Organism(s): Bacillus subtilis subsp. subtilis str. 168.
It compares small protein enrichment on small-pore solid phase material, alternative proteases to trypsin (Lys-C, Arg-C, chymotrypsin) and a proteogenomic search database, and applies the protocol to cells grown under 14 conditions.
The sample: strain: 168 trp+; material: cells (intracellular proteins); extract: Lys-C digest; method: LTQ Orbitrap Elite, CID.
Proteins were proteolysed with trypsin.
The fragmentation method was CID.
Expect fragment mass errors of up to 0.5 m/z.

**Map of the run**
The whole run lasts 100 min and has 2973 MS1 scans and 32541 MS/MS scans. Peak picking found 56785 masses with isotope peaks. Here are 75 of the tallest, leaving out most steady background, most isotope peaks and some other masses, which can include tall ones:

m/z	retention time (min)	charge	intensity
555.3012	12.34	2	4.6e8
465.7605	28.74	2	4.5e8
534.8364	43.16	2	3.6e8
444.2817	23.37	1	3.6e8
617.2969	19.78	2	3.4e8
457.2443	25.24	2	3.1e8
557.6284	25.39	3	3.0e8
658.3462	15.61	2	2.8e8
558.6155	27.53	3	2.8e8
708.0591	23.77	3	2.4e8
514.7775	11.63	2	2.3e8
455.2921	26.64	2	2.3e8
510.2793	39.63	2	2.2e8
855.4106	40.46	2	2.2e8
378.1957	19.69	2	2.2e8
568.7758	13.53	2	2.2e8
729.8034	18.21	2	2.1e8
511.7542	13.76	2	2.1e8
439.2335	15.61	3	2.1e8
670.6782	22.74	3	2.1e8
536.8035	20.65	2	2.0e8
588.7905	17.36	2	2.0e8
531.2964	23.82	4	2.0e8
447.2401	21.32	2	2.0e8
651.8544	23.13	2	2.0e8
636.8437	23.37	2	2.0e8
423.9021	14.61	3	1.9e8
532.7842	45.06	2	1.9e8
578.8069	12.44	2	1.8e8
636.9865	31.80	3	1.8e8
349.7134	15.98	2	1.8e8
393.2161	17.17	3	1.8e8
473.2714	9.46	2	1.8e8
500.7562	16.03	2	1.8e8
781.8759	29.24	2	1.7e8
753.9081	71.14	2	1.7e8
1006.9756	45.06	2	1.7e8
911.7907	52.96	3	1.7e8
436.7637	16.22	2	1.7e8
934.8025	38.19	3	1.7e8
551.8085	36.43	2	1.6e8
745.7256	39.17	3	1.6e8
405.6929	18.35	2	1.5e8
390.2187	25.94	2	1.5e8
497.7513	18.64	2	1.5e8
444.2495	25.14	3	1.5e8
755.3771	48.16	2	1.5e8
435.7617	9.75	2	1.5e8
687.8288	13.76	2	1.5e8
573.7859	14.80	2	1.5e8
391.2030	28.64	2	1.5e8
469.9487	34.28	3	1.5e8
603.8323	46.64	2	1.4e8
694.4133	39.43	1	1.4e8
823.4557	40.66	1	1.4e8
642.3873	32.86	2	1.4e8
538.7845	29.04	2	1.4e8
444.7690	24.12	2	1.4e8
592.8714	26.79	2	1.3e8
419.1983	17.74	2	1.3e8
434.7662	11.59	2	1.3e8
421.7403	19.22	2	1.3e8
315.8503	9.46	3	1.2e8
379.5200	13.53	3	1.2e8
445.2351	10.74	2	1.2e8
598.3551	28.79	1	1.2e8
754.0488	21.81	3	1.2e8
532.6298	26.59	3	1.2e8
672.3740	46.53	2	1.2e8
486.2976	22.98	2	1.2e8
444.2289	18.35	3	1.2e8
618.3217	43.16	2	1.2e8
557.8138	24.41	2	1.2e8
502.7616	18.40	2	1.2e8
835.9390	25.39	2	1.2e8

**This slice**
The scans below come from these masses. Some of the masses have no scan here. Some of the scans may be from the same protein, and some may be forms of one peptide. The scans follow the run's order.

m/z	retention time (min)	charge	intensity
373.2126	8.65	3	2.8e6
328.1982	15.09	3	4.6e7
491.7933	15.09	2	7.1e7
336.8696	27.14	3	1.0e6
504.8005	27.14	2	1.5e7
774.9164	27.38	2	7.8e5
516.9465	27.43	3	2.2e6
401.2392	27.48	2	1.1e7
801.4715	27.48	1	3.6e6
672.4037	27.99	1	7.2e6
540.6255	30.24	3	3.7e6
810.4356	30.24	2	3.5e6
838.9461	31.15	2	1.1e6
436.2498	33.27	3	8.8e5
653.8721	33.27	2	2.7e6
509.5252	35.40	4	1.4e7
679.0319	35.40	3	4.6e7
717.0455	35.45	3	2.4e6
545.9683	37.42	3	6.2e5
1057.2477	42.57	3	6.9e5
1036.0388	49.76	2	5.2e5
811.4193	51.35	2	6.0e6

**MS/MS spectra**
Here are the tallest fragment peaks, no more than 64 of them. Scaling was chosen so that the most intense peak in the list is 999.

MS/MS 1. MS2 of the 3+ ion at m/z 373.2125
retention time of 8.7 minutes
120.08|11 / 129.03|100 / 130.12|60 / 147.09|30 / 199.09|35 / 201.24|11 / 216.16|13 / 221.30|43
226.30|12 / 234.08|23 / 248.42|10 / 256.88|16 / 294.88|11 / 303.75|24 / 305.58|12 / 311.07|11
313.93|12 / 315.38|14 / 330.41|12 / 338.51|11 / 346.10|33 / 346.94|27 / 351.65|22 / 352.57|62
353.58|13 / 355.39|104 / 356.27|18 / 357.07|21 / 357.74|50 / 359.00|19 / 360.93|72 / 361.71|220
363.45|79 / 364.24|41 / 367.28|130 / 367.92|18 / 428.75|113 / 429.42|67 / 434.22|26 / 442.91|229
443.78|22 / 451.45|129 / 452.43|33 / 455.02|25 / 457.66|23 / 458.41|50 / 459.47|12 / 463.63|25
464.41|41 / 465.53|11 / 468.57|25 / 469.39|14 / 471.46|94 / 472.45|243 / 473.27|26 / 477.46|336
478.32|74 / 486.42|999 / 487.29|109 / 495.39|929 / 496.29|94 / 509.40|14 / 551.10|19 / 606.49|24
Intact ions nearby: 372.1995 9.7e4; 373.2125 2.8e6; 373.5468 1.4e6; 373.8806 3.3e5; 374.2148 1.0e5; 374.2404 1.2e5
ID: GARRAPQFSK [very likely, 95%]
Source protein: Small ribosomal subunit protein uS9 (rpsI, P21470)
Interpreted peaks:
129.03  b2
147.09  y1
234.08  y2
303.75  y5++
367.28  parent-H2O+++
442.91  b8++
477.46  b9-H2O++
486.42  b9++
495.39  y8++

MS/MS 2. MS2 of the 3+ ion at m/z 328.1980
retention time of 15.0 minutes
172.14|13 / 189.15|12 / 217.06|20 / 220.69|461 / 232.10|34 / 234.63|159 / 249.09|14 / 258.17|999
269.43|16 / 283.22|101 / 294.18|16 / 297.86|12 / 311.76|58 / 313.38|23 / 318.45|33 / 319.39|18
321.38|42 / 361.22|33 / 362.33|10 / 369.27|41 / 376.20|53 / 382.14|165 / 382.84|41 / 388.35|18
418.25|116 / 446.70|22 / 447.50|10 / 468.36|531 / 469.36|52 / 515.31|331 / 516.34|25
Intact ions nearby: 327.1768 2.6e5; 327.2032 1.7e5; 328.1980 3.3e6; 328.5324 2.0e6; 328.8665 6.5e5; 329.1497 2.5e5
ID: VRLVPGEGR [near certain, 99%]
Source protein: Small ribosomal subunit protein uS9 (rpsI, P21470)
Interpreted peaks:
232.10  y2
234.63  b4++
258.17  y5++
283.22  b5++
311.76  b6++
361.22  y3
362.33  y3 iso1
369.27  b3
376.20  b7++
418.25  y4
468.36  b4
469.36  b4 iso1
515.31  y5
516.34  y5 iso1

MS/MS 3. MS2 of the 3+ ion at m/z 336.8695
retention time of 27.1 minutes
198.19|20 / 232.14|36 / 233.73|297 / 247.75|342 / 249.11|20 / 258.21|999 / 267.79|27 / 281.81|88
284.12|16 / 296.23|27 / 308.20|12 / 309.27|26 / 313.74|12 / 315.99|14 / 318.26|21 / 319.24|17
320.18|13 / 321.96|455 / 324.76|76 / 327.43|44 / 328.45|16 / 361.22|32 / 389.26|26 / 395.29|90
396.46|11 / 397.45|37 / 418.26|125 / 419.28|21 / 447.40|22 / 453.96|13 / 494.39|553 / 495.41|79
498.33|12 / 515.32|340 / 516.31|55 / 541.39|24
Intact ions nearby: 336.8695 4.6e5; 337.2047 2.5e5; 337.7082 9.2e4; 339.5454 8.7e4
Against scan 2, this peptide measures about 26.01 Da heavier. The peaks in common include scan 2's y2, y3, y4, y5 and y5++. Moved by the same mass, divided by the ion's charge: scan 2's b3 to 395.29, b4 to 494.39, b4++ to 247.75, b5++ to 296.23, b6++ to 324.76.
ID: [Delta:H(2)C(2)]-VRLVPGEGR [likely, 75%]
Source protein: Small ribosomal subunit protein uS9 (rpsI, P21470), if the peptide is right
Interpreted peaks:
232.14  y2
247.75  b4++
258.21  y5++
296.23  b5++
324.76  b6++
361.22  y3
389.26  b7++
395.29  b3
396.46  b3 iso1
418.26  y4
419.28  y4 iso1
494.39  b4
495.41  b4 iso1
515.32  y5
516.31  y5 iso1

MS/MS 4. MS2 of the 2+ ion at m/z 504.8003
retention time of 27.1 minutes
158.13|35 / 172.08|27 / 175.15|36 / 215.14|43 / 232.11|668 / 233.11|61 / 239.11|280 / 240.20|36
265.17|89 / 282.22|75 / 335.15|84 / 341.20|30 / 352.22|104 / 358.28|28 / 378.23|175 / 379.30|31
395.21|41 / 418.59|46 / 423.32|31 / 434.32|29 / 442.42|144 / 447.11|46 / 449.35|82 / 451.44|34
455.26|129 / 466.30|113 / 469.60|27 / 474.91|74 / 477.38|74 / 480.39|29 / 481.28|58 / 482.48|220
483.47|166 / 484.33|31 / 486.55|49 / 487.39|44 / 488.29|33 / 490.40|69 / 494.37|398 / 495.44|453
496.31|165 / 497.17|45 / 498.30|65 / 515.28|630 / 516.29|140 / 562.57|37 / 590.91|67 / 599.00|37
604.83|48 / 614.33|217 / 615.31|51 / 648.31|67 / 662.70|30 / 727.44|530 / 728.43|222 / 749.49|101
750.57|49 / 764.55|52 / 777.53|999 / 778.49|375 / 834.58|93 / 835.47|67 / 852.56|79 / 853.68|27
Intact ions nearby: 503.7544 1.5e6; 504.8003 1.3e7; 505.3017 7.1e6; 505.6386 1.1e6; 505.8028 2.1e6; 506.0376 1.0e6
Compared with scan 2, the neutral mass is about 26.01 Da heavier. Shared peaks include scan 2's y2 and y5. Moved by the same mass: scan 2's b3 to 395.21, b4 to 494.37.
ID: [Delta:H(2)C(2)]-VRLVPGEGR [very likely, 85%]
Source protein: Small ribosomal subunit protein uS9 (rpsI, P21470)
Interpreted peaks:
158.13  y1-NH3
175.15  y1
215.14  y2-NH3
232.11  y2
265.17  b2-NH3
282.22  b2
378.23  b3-NH3
379.30  b3-NH3 iso1
395.21  b3
442.42  y8++
477.38  b4-NH3
494.37  b4
495.44  parent-H2O++
498.30  y5-NH3
515.28  y5
516.29  y5 iso1
614.33  y6
615.31  y6 iso1
727.44  y7
728.43  y7 iso1
749.49  a7
777.53  b7
778.49  b7 iso1
834.58  b8

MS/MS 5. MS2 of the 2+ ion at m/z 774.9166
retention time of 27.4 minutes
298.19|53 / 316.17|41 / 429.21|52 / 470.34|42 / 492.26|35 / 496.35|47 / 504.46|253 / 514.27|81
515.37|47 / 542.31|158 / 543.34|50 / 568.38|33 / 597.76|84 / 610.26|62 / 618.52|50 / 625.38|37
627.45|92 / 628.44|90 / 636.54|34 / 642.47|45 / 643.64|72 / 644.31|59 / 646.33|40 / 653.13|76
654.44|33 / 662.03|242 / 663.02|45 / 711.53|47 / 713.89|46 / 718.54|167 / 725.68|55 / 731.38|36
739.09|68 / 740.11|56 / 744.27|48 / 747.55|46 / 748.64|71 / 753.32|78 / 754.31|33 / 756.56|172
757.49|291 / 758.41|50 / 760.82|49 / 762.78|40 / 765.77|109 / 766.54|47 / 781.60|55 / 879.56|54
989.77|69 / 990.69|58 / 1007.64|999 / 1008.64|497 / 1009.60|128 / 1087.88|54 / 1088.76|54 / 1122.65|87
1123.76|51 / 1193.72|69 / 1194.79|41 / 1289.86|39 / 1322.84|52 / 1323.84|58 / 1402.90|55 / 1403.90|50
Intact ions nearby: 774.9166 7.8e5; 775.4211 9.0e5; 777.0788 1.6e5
ID: LLEADPEYRTTLK [near certain, 99%]
Source protein: Small ribosomal subunit protein uS9 (rpsI, P21470)
Interpreted peaks:
504.46  y8++
514.27  a5
542.31  b5
543.34  b5 iso1
597.76  y10++
618.52  y5
662.03  y11++
718.54  y12++
765.77  parent-H2O++
781.60  y6
1007.64  y8
1008.64  y8 iso1
1122.65  y9
1123.76  y9 iso1
1193.72  y10
1194.79  y10 iso1
1289.86  b11
1322.84  y11
1402.90  b12
1403.90  b12 iso1

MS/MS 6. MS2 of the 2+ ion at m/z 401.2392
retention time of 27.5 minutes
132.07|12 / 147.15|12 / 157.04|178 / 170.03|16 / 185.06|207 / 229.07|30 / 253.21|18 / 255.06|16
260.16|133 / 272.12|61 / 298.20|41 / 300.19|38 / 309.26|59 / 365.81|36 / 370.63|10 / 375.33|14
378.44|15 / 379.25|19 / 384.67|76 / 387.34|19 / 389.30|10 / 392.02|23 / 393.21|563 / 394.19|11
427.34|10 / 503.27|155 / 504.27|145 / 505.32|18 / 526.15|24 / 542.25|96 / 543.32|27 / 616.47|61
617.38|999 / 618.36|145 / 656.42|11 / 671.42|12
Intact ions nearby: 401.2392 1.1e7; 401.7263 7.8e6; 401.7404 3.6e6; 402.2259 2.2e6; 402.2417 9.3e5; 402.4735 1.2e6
ID: ALIEDIK [near certain, 99%]
Source protein: Small ribosomal subunit protein uS9 (rpsI, P21470) (or a close relative)
Interpreted peaks:
157.04  a2
185.06  b2
260.16  y2
298.20  b3
300.19  y5-H2O++
309.26  y5++
365.81  y6++
393.21  parent-NH3++
504.27  y4
505.32  y4 iso1
542.25  b5
543.32  b5 iso1
617.38  y5
618.36  y5 iso1

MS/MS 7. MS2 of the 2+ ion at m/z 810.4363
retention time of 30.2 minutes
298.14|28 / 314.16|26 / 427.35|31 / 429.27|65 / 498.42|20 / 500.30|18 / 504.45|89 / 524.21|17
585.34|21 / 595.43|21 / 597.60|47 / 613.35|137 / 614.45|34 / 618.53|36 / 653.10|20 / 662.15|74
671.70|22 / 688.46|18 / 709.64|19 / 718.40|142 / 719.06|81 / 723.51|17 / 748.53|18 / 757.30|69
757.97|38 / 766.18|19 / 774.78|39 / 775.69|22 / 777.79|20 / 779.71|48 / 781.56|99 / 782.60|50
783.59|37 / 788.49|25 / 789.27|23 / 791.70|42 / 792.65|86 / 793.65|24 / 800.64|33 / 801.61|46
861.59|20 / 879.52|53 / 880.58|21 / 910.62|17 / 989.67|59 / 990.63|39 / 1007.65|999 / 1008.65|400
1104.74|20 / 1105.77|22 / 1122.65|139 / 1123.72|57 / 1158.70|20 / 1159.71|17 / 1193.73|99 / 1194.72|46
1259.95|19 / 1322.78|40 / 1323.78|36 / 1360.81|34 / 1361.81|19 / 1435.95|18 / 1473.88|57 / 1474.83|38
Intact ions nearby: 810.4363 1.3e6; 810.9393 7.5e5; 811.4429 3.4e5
Against scan 5, the neutral mass is about 71.04 Da heavier. Shared peaks include scan 5's y8, y8++, y9, y10, y10++, y11, y11++ and y12++. Shifted by that mass: scan 5's b5 to 613.35 (b6 here), b11 to 1360.81 (b12 here), b12 to 1473.88 (b13 here).
ID: ALLEADPEYRTTLK [near certain, 99%]
Source protein: Small ribosomal subunit protein uS9 (rpsI, P21470)
Interpreted peaks:
427.35  b4
498.42  b5
504.45  y8++
585.34  a6
595.43  b6-H2O
597.60  y10++
613.35  b6
614.45  b6 iso1
618.53  y5
662.15  y11++
718.40  y12++
781.56  y6
782.60  y6 iso1
801.61  parent-H2O++
989.67  y8-H2O
1007.65  y8
1008.65  y8 iso1
1122.65  y9
1123.72  y9 iso1
1158.70  b10
1159.71  b10 iso1
1193.73  y10
1194.72  y10 iso1
1322.78  y11
1323.78  y11 iso1
1360.81  b12
1361.81  b12 iso1
1473.88  b13
1474.83  b13 iso1

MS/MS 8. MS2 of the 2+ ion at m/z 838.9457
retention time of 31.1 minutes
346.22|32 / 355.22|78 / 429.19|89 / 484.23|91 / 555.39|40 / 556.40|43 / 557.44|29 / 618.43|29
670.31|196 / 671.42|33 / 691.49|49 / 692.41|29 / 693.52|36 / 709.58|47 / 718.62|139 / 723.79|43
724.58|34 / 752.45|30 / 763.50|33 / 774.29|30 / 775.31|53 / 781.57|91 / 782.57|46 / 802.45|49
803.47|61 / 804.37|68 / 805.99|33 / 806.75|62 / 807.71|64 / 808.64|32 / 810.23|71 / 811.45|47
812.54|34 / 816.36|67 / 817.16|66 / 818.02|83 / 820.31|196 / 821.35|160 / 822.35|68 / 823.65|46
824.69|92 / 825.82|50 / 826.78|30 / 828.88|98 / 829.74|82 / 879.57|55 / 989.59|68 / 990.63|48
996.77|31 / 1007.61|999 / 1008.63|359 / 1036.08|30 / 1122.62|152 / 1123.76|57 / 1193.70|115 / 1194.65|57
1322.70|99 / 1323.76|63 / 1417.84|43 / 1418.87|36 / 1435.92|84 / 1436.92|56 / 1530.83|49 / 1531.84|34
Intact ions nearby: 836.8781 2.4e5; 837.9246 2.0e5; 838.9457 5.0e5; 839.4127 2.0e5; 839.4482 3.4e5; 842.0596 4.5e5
Relative to scan 7, the neutral mass is about 57.02 Da heavier. Shared peaks include that scan's y5, y6, y8, y9, y10, y11 and y12++. Shifted by that mass: scan 7's b4 to 484.23, b5 to 555.39, b6 to 670.31.
ID: [Carbamidomethyl]-ALLEADPEYRTTLK [likely, 70%]
Source protein: Small ribosomal subunit protein uS9 (rpsI, P21470), if the peptide is right
Interpreted peaks:
355.22  b3
484.23  b4
555.39  b5
618.43  y5
670.31  b6
671.42  b6 iso1
718.62  y12++
763.50  y6-H2O
781.57  y6
782.57  y6 iso1
989.59  y8-H2O
1007.61  y8
1008.63  y8 iso1
1122.62  y9
1123.76  y9 iso1
1193.70  y10
1194.65  y10 iso1
1322.70  y11
1323.76  y11 iso1
1435.92  y12
1436.92  y12 iso1

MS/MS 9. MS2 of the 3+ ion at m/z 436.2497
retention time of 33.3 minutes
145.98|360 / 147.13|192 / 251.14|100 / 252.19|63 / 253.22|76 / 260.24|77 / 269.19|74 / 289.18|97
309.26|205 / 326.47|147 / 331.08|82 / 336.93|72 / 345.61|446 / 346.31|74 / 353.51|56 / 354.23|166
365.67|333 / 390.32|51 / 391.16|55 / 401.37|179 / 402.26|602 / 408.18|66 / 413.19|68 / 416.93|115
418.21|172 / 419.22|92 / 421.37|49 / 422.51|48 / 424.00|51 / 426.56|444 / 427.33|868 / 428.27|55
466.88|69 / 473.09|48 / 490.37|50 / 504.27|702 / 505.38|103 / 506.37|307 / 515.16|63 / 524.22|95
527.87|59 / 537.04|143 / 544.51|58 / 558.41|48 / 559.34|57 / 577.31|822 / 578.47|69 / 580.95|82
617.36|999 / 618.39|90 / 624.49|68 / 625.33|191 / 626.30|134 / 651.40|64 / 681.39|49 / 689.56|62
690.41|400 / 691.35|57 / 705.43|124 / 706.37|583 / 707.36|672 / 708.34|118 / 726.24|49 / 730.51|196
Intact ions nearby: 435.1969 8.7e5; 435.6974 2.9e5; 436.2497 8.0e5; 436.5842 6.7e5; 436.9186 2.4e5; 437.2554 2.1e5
Relative to scan 6, this peptide measures about 505.26 Da heavier. The peaks in common include that scan's y2, y4, y5, y5++ and y6++. Shifted by that mass: that scan's b2 to 690.41 (b7 here).
ID: HIPSAALIEDIK [near certain, 99%]
Source protein: Small ribosomal subunit protein uS9 (rpsI, P21470)
Interpreted peaks:
147.13  y1
251.14  b2
260.24  y2
289.18  b6++
309.26  y5++
345.61  b7++
365.67  y6++
401.37  y7++
402.26  b8++
466.88  b9++
504.27  y4
505.38  y4 iso1
506.37  b5
524.22  b10++
559.34  b6-H2O
577.31  b6
578.47  b6 iso1
580.95  b11++
617.36  y5
618.39  y5 iso1
690.41  b7
691.35  b7 iso1
730.51  y6

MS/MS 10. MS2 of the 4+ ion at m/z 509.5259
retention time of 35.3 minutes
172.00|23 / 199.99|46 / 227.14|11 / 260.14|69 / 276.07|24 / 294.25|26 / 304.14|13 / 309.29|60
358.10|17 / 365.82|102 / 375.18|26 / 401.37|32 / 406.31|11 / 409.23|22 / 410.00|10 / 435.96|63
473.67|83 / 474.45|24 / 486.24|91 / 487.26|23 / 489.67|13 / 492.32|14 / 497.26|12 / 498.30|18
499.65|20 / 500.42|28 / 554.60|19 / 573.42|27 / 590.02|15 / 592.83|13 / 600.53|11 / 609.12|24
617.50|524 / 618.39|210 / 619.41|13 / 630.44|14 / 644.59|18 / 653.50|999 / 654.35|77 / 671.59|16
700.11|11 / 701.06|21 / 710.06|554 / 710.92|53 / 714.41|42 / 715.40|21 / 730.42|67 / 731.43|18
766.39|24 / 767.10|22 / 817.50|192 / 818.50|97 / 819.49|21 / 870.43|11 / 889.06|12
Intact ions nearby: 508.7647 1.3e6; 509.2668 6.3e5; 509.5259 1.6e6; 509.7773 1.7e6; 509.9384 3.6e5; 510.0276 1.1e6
Relative to scan 9, the neutral mass is about 728.35 Da heavier. The peaks in common include scan 9's y2, y5, y5++, y6 and y7++. Moved by the same mass, divided by the ion's charge: scan 9's b6++ to 653.50 (b12++ here), b7++ to 710.06 (b13++ here), b8++ to 766.39 (b14++ here).
ID: NREISEHIPSAALIEDIK [near certain, 98%]
Source protein: Small ribosomal subunit protein uS9 (rpsI, P21470)
Interpreted peaks:
260.14  y2
309.29  y5++
375.18  y3
401.37  y7++
486.24  y4-H2O
617.50  y5
618.39  y5 iso1
653.50  b12++
710.06  b13++
730.42  y6
731.43  y6 iso1
766.39  b14++

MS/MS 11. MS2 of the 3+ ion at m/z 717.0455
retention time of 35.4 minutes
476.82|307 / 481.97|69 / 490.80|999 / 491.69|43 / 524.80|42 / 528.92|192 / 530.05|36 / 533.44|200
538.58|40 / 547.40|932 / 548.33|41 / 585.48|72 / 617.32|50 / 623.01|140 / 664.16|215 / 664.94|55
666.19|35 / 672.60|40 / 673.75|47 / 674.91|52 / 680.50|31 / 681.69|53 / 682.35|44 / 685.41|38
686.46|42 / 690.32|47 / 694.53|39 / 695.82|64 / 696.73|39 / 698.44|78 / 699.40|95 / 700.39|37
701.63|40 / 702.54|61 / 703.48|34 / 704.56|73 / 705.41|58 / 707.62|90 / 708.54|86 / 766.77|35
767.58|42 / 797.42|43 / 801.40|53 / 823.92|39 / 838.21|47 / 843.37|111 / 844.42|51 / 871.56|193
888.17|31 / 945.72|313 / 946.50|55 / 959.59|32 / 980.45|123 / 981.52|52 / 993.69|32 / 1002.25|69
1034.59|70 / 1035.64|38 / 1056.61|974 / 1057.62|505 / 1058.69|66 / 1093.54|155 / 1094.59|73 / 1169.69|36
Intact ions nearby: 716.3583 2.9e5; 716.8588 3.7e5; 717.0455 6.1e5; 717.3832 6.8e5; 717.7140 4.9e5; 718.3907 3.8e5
Against scan 9, the neutral mass is about 842.39 Da heavier. Shared peaks include that scan's y5. Moved by the same mass, divided by the ion's charge: scan 9's b2 to 1093.54 (b9 here), b10++ to 945.72 (b17++ here).
ID: NNREISEHIPSAALIEDIK [near certain, 99%]
Source protein: Small ribosomal subunit protein uS9 (rpsI, P21470)
Interpreted peaks:
490.80  b8++
528.92  y10++
547.40  b9++
585.48  y11++
617.32  y5
801.40  y7
843.37  b7
844.42  b7 iso1
945.72  b17++
959.59  y9
980.45  b8
981.52  b8 iso1
1056.61  y10
1057.62  y10 iso1
1093.54  b9
1094.59  b9 iso1
1169.69  y11

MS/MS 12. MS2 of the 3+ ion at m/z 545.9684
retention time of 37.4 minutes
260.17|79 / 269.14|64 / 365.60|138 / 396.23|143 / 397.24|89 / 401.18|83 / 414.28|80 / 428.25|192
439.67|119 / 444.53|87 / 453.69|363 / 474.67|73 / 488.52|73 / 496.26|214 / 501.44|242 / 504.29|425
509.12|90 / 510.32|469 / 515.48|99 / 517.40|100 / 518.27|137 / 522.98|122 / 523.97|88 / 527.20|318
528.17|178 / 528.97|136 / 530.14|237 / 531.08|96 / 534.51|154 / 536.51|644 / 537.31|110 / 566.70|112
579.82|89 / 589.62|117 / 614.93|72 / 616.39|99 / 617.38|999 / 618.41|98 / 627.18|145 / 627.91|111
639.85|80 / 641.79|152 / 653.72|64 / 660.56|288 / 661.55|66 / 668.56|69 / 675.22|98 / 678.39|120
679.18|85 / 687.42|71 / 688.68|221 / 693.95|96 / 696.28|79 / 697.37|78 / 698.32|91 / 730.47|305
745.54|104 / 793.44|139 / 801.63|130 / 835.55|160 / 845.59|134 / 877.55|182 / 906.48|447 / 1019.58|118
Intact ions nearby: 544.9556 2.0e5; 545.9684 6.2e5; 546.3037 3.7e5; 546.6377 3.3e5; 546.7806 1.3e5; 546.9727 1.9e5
Against scan 9, this peptide measures about 329.16 Da heavier. The peaks in common include scan 9's y2, y4, y5, y6 and y7++. Moved by the same mass, divided by the ion's charge: scan 9's b5 to 835.55 (b8 here), b6 to 906.48 (b9 here), b6++ to 453.69 (b9++ here), b7 to 1019.58 (b10 here), b7++ to 510.32 (b10++ here).
ID: ISEHIPSAALIEDIK [near certain, 99%]
Source protein: Small ribosomal subunit protein uS9 (rpsI, P21470)
Interpreted peaks:
260.17  y2
401.18  y7++
453.69  b9++
501.44  b10-H2O++
504.29  y4
510.32  b10++
617.38  y5
618.41  y5 iso1
653.72  y12++
730.47  y6
745.54  b14++
801.63  y7
835.55  b8
906.48  b9
1019.58  b10

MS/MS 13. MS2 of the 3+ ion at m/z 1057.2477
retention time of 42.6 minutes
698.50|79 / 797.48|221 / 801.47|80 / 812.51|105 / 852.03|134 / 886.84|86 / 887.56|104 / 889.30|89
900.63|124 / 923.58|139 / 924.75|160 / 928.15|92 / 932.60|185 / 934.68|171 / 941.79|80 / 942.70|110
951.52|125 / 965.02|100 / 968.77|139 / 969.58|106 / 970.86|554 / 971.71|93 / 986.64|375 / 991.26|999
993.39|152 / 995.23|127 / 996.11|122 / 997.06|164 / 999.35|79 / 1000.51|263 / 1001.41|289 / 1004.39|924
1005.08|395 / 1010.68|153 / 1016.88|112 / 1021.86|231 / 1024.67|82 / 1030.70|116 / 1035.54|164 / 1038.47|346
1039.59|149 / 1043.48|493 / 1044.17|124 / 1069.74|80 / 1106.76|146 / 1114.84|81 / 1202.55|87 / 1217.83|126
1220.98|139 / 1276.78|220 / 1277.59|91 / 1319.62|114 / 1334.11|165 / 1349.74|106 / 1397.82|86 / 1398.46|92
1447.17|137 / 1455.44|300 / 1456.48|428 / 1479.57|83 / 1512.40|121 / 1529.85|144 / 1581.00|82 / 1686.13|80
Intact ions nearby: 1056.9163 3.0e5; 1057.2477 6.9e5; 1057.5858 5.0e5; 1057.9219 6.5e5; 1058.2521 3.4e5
ID: LVPGEGRIVVNN[Deamidated]REISEHIPSAALIEDIK [long shot, 15%] or LVPGEGRIVVN[Deamidated]NREISEHIPSAALIEDIK [long shot, 10%] or LVPGEGRIVVNNR[Deamidated]EISEHIPSAALIEDIK [long shot, 5%]
Source protein: Small ribosomal subunit protein uS9 (rpsI, P21470), if the peptide is right
Interpreted peaks (best match):
801.47  y7
852.03  b24+++
923.58  b17-H2O++
932.60  b17++ or b26+++
970.86  b27+++
986.64  y27+++
1001.41  b18++
1220.98  b23++
1334.11  b25++
1398.46  b26++
1455.44  b27++
1479.57  y27++
1512.40  b28++

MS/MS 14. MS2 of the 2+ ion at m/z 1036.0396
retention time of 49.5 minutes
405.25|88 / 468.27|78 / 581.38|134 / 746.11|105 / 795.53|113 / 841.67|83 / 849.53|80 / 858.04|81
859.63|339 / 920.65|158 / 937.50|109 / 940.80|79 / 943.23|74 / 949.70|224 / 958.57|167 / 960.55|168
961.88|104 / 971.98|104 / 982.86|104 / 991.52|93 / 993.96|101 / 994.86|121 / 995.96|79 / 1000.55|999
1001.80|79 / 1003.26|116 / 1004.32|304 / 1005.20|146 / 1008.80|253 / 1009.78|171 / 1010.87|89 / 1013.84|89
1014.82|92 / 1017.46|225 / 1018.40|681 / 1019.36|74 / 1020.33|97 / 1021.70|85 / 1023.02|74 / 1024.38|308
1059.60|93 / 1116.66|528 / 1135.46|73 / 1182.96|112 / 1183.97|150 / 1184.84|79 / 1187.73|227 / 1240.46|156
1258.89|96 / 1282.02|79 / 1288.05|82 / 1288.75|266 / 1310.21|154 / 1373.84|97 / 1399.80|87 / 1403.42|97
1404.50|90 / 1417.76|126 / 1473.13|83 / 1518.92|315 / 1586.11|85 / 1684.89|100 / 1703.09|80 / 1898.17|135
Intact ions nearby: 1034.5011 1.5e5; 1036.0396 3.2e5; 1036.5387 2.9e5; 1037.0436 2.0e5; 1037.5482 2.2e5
ID: QPLTLTETAGTYDVLVNVH [near certain, 99%]
Source protein: Small ribosomal subunit protein uS9 (rpsI, P21470)
Interpreted peaks:
468.27  y4
581.38  y5
795.53  y7
858.04  y16-H2O++
937.50  b9-H2O
958.57  y8
1059.60  y9
1116.66  y10
1187.73  y11
1288.75  y12
1399.80  y13-H2O
1417.76  y13
1518.92  y14
1684.89  b16-H2O
1703.09  b16
1898.17  b18-H2O

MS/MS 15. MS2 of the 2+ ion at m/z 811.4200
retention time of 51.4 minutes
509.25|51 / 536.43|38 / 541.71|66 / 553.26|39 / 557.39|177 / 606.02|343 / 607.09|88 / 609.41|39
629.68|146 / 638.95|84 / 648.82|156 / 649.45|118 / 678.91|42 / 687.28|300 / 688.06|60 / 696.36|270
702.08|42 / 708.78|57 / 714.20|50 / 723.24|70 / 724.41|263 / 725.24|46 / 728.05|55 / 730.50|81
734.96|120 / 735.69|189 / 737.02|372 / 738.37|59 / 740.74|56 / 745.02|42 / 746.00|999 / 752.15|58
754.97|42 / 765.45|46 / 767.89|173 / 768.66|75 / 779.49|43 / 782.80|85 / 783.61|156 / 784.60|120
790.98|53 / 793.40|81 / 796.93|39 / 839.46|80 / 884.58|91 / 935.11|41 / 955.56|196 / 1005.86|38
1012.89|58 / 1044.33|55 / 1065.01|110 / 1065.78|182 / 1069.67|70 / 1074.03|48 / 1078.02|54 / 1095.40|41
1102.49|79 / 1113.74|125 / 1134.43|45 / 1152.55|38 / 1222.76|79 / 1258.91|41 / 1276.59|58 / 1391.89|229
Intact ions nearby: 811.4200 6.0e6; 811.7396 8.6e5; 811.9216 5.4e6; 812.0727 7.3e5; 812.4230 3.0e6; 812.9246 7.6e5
Against scan 14, this peptide measures about 449.24 Da lighter. Shifted by that mass: that scan's y8 to 509.25 (y4 here), y11 to 738.37 (y7 here), y12 to 839.46 (y8 here), y14 to 1069.67 (y10 here).
ID: QPLTLTETAGTYDVL [near certain, 99%]
Source protein: Small ribosomal subunit protein uS9 (rpsI, P21470)
Interpreted peaks:
509.25  y4
536.43  b5-NH3
649.45  y6-H2O
738.37  y7
765.45  b7-H2O
783.61  b7
839.46  y8
884.58  b8
955.56  b9
1069.67  y10
1113.74  b11
1258.91  b12-H2O
1276.59  b12
1391.89  b13

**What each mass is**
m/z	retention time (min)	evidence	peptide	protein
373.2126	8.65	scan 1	GARRAPQFSK	rpsI
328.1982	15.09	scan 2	VRLVPGEGR	rpsI
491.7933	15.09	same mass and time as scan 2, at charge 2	VRLVPGEGR	rpsI
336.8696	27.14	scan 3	[Delta:H(2)C(2)]-VRLVPGEGR (uncertain)	rpsI, if the peptide is right
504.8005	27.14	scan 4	[Delta:H(2)C(2)]-VRLVPGEGR	rpsI
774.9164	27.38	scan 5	LLEADPEYRTTLK	rpsI
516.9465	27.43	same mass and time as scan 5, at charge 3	LLEADPEYRTTLK	rpsI
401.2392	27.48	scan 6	ALIEDIK	rpsI (or a close relative)
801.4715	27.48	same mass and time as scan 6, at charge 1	ALIEDIK	rpsI (or a close relative)
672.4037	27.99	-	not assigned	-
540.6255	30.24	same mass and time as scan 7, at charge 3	ALLEADPEYRTTLK	rpsI
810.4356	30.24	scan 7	ALLEADPEYRTTLK	rpsI
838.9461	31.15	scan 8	[Carbamidomethyl]-ALLEADPEYRTTLK (uncertain)	rpsI, if the peptide is right
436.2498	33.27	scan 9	HIPSAALIEDIK	rpsI
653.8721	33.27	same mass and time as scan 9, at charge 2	HIPSAALIEDIK	rpsI
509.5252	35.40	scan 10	NREISEHIPSAALIEDIK	rpsI
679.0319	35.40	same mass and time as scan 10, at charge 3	NREISEHIPSAALIEDIK	rpsI
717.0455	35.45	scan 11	NNREISEHIPSAALIEDIK	rpsI
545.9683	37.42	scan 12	ISEHIPSAALIEDIK	rpsI
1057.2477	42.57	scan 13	LVPGEGRIVVNN[Deamidated]REISEHIPSAALIEDIK (only a guess)	rpsI, if the peptide is right
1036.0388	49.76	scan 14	QPLTLTETAGTYDVLVNVH	rpsI
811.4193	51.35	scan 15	QPLTLTETAGTYDVL	rpsI

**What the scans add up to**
- Scans 1, 2, 4, 5, 6, 7, 9, 10, 11, 12, 14 and 15: 11 peptides of Small ribosomal subunit protein uS9 (rpsI, P21470). These scans cover residues 19-27, 31-68, 86-99 and 120-129 of its 130 residues. 1 of the peptides could also come from a close relative. Scans 3, 8 and 13 may belong here too.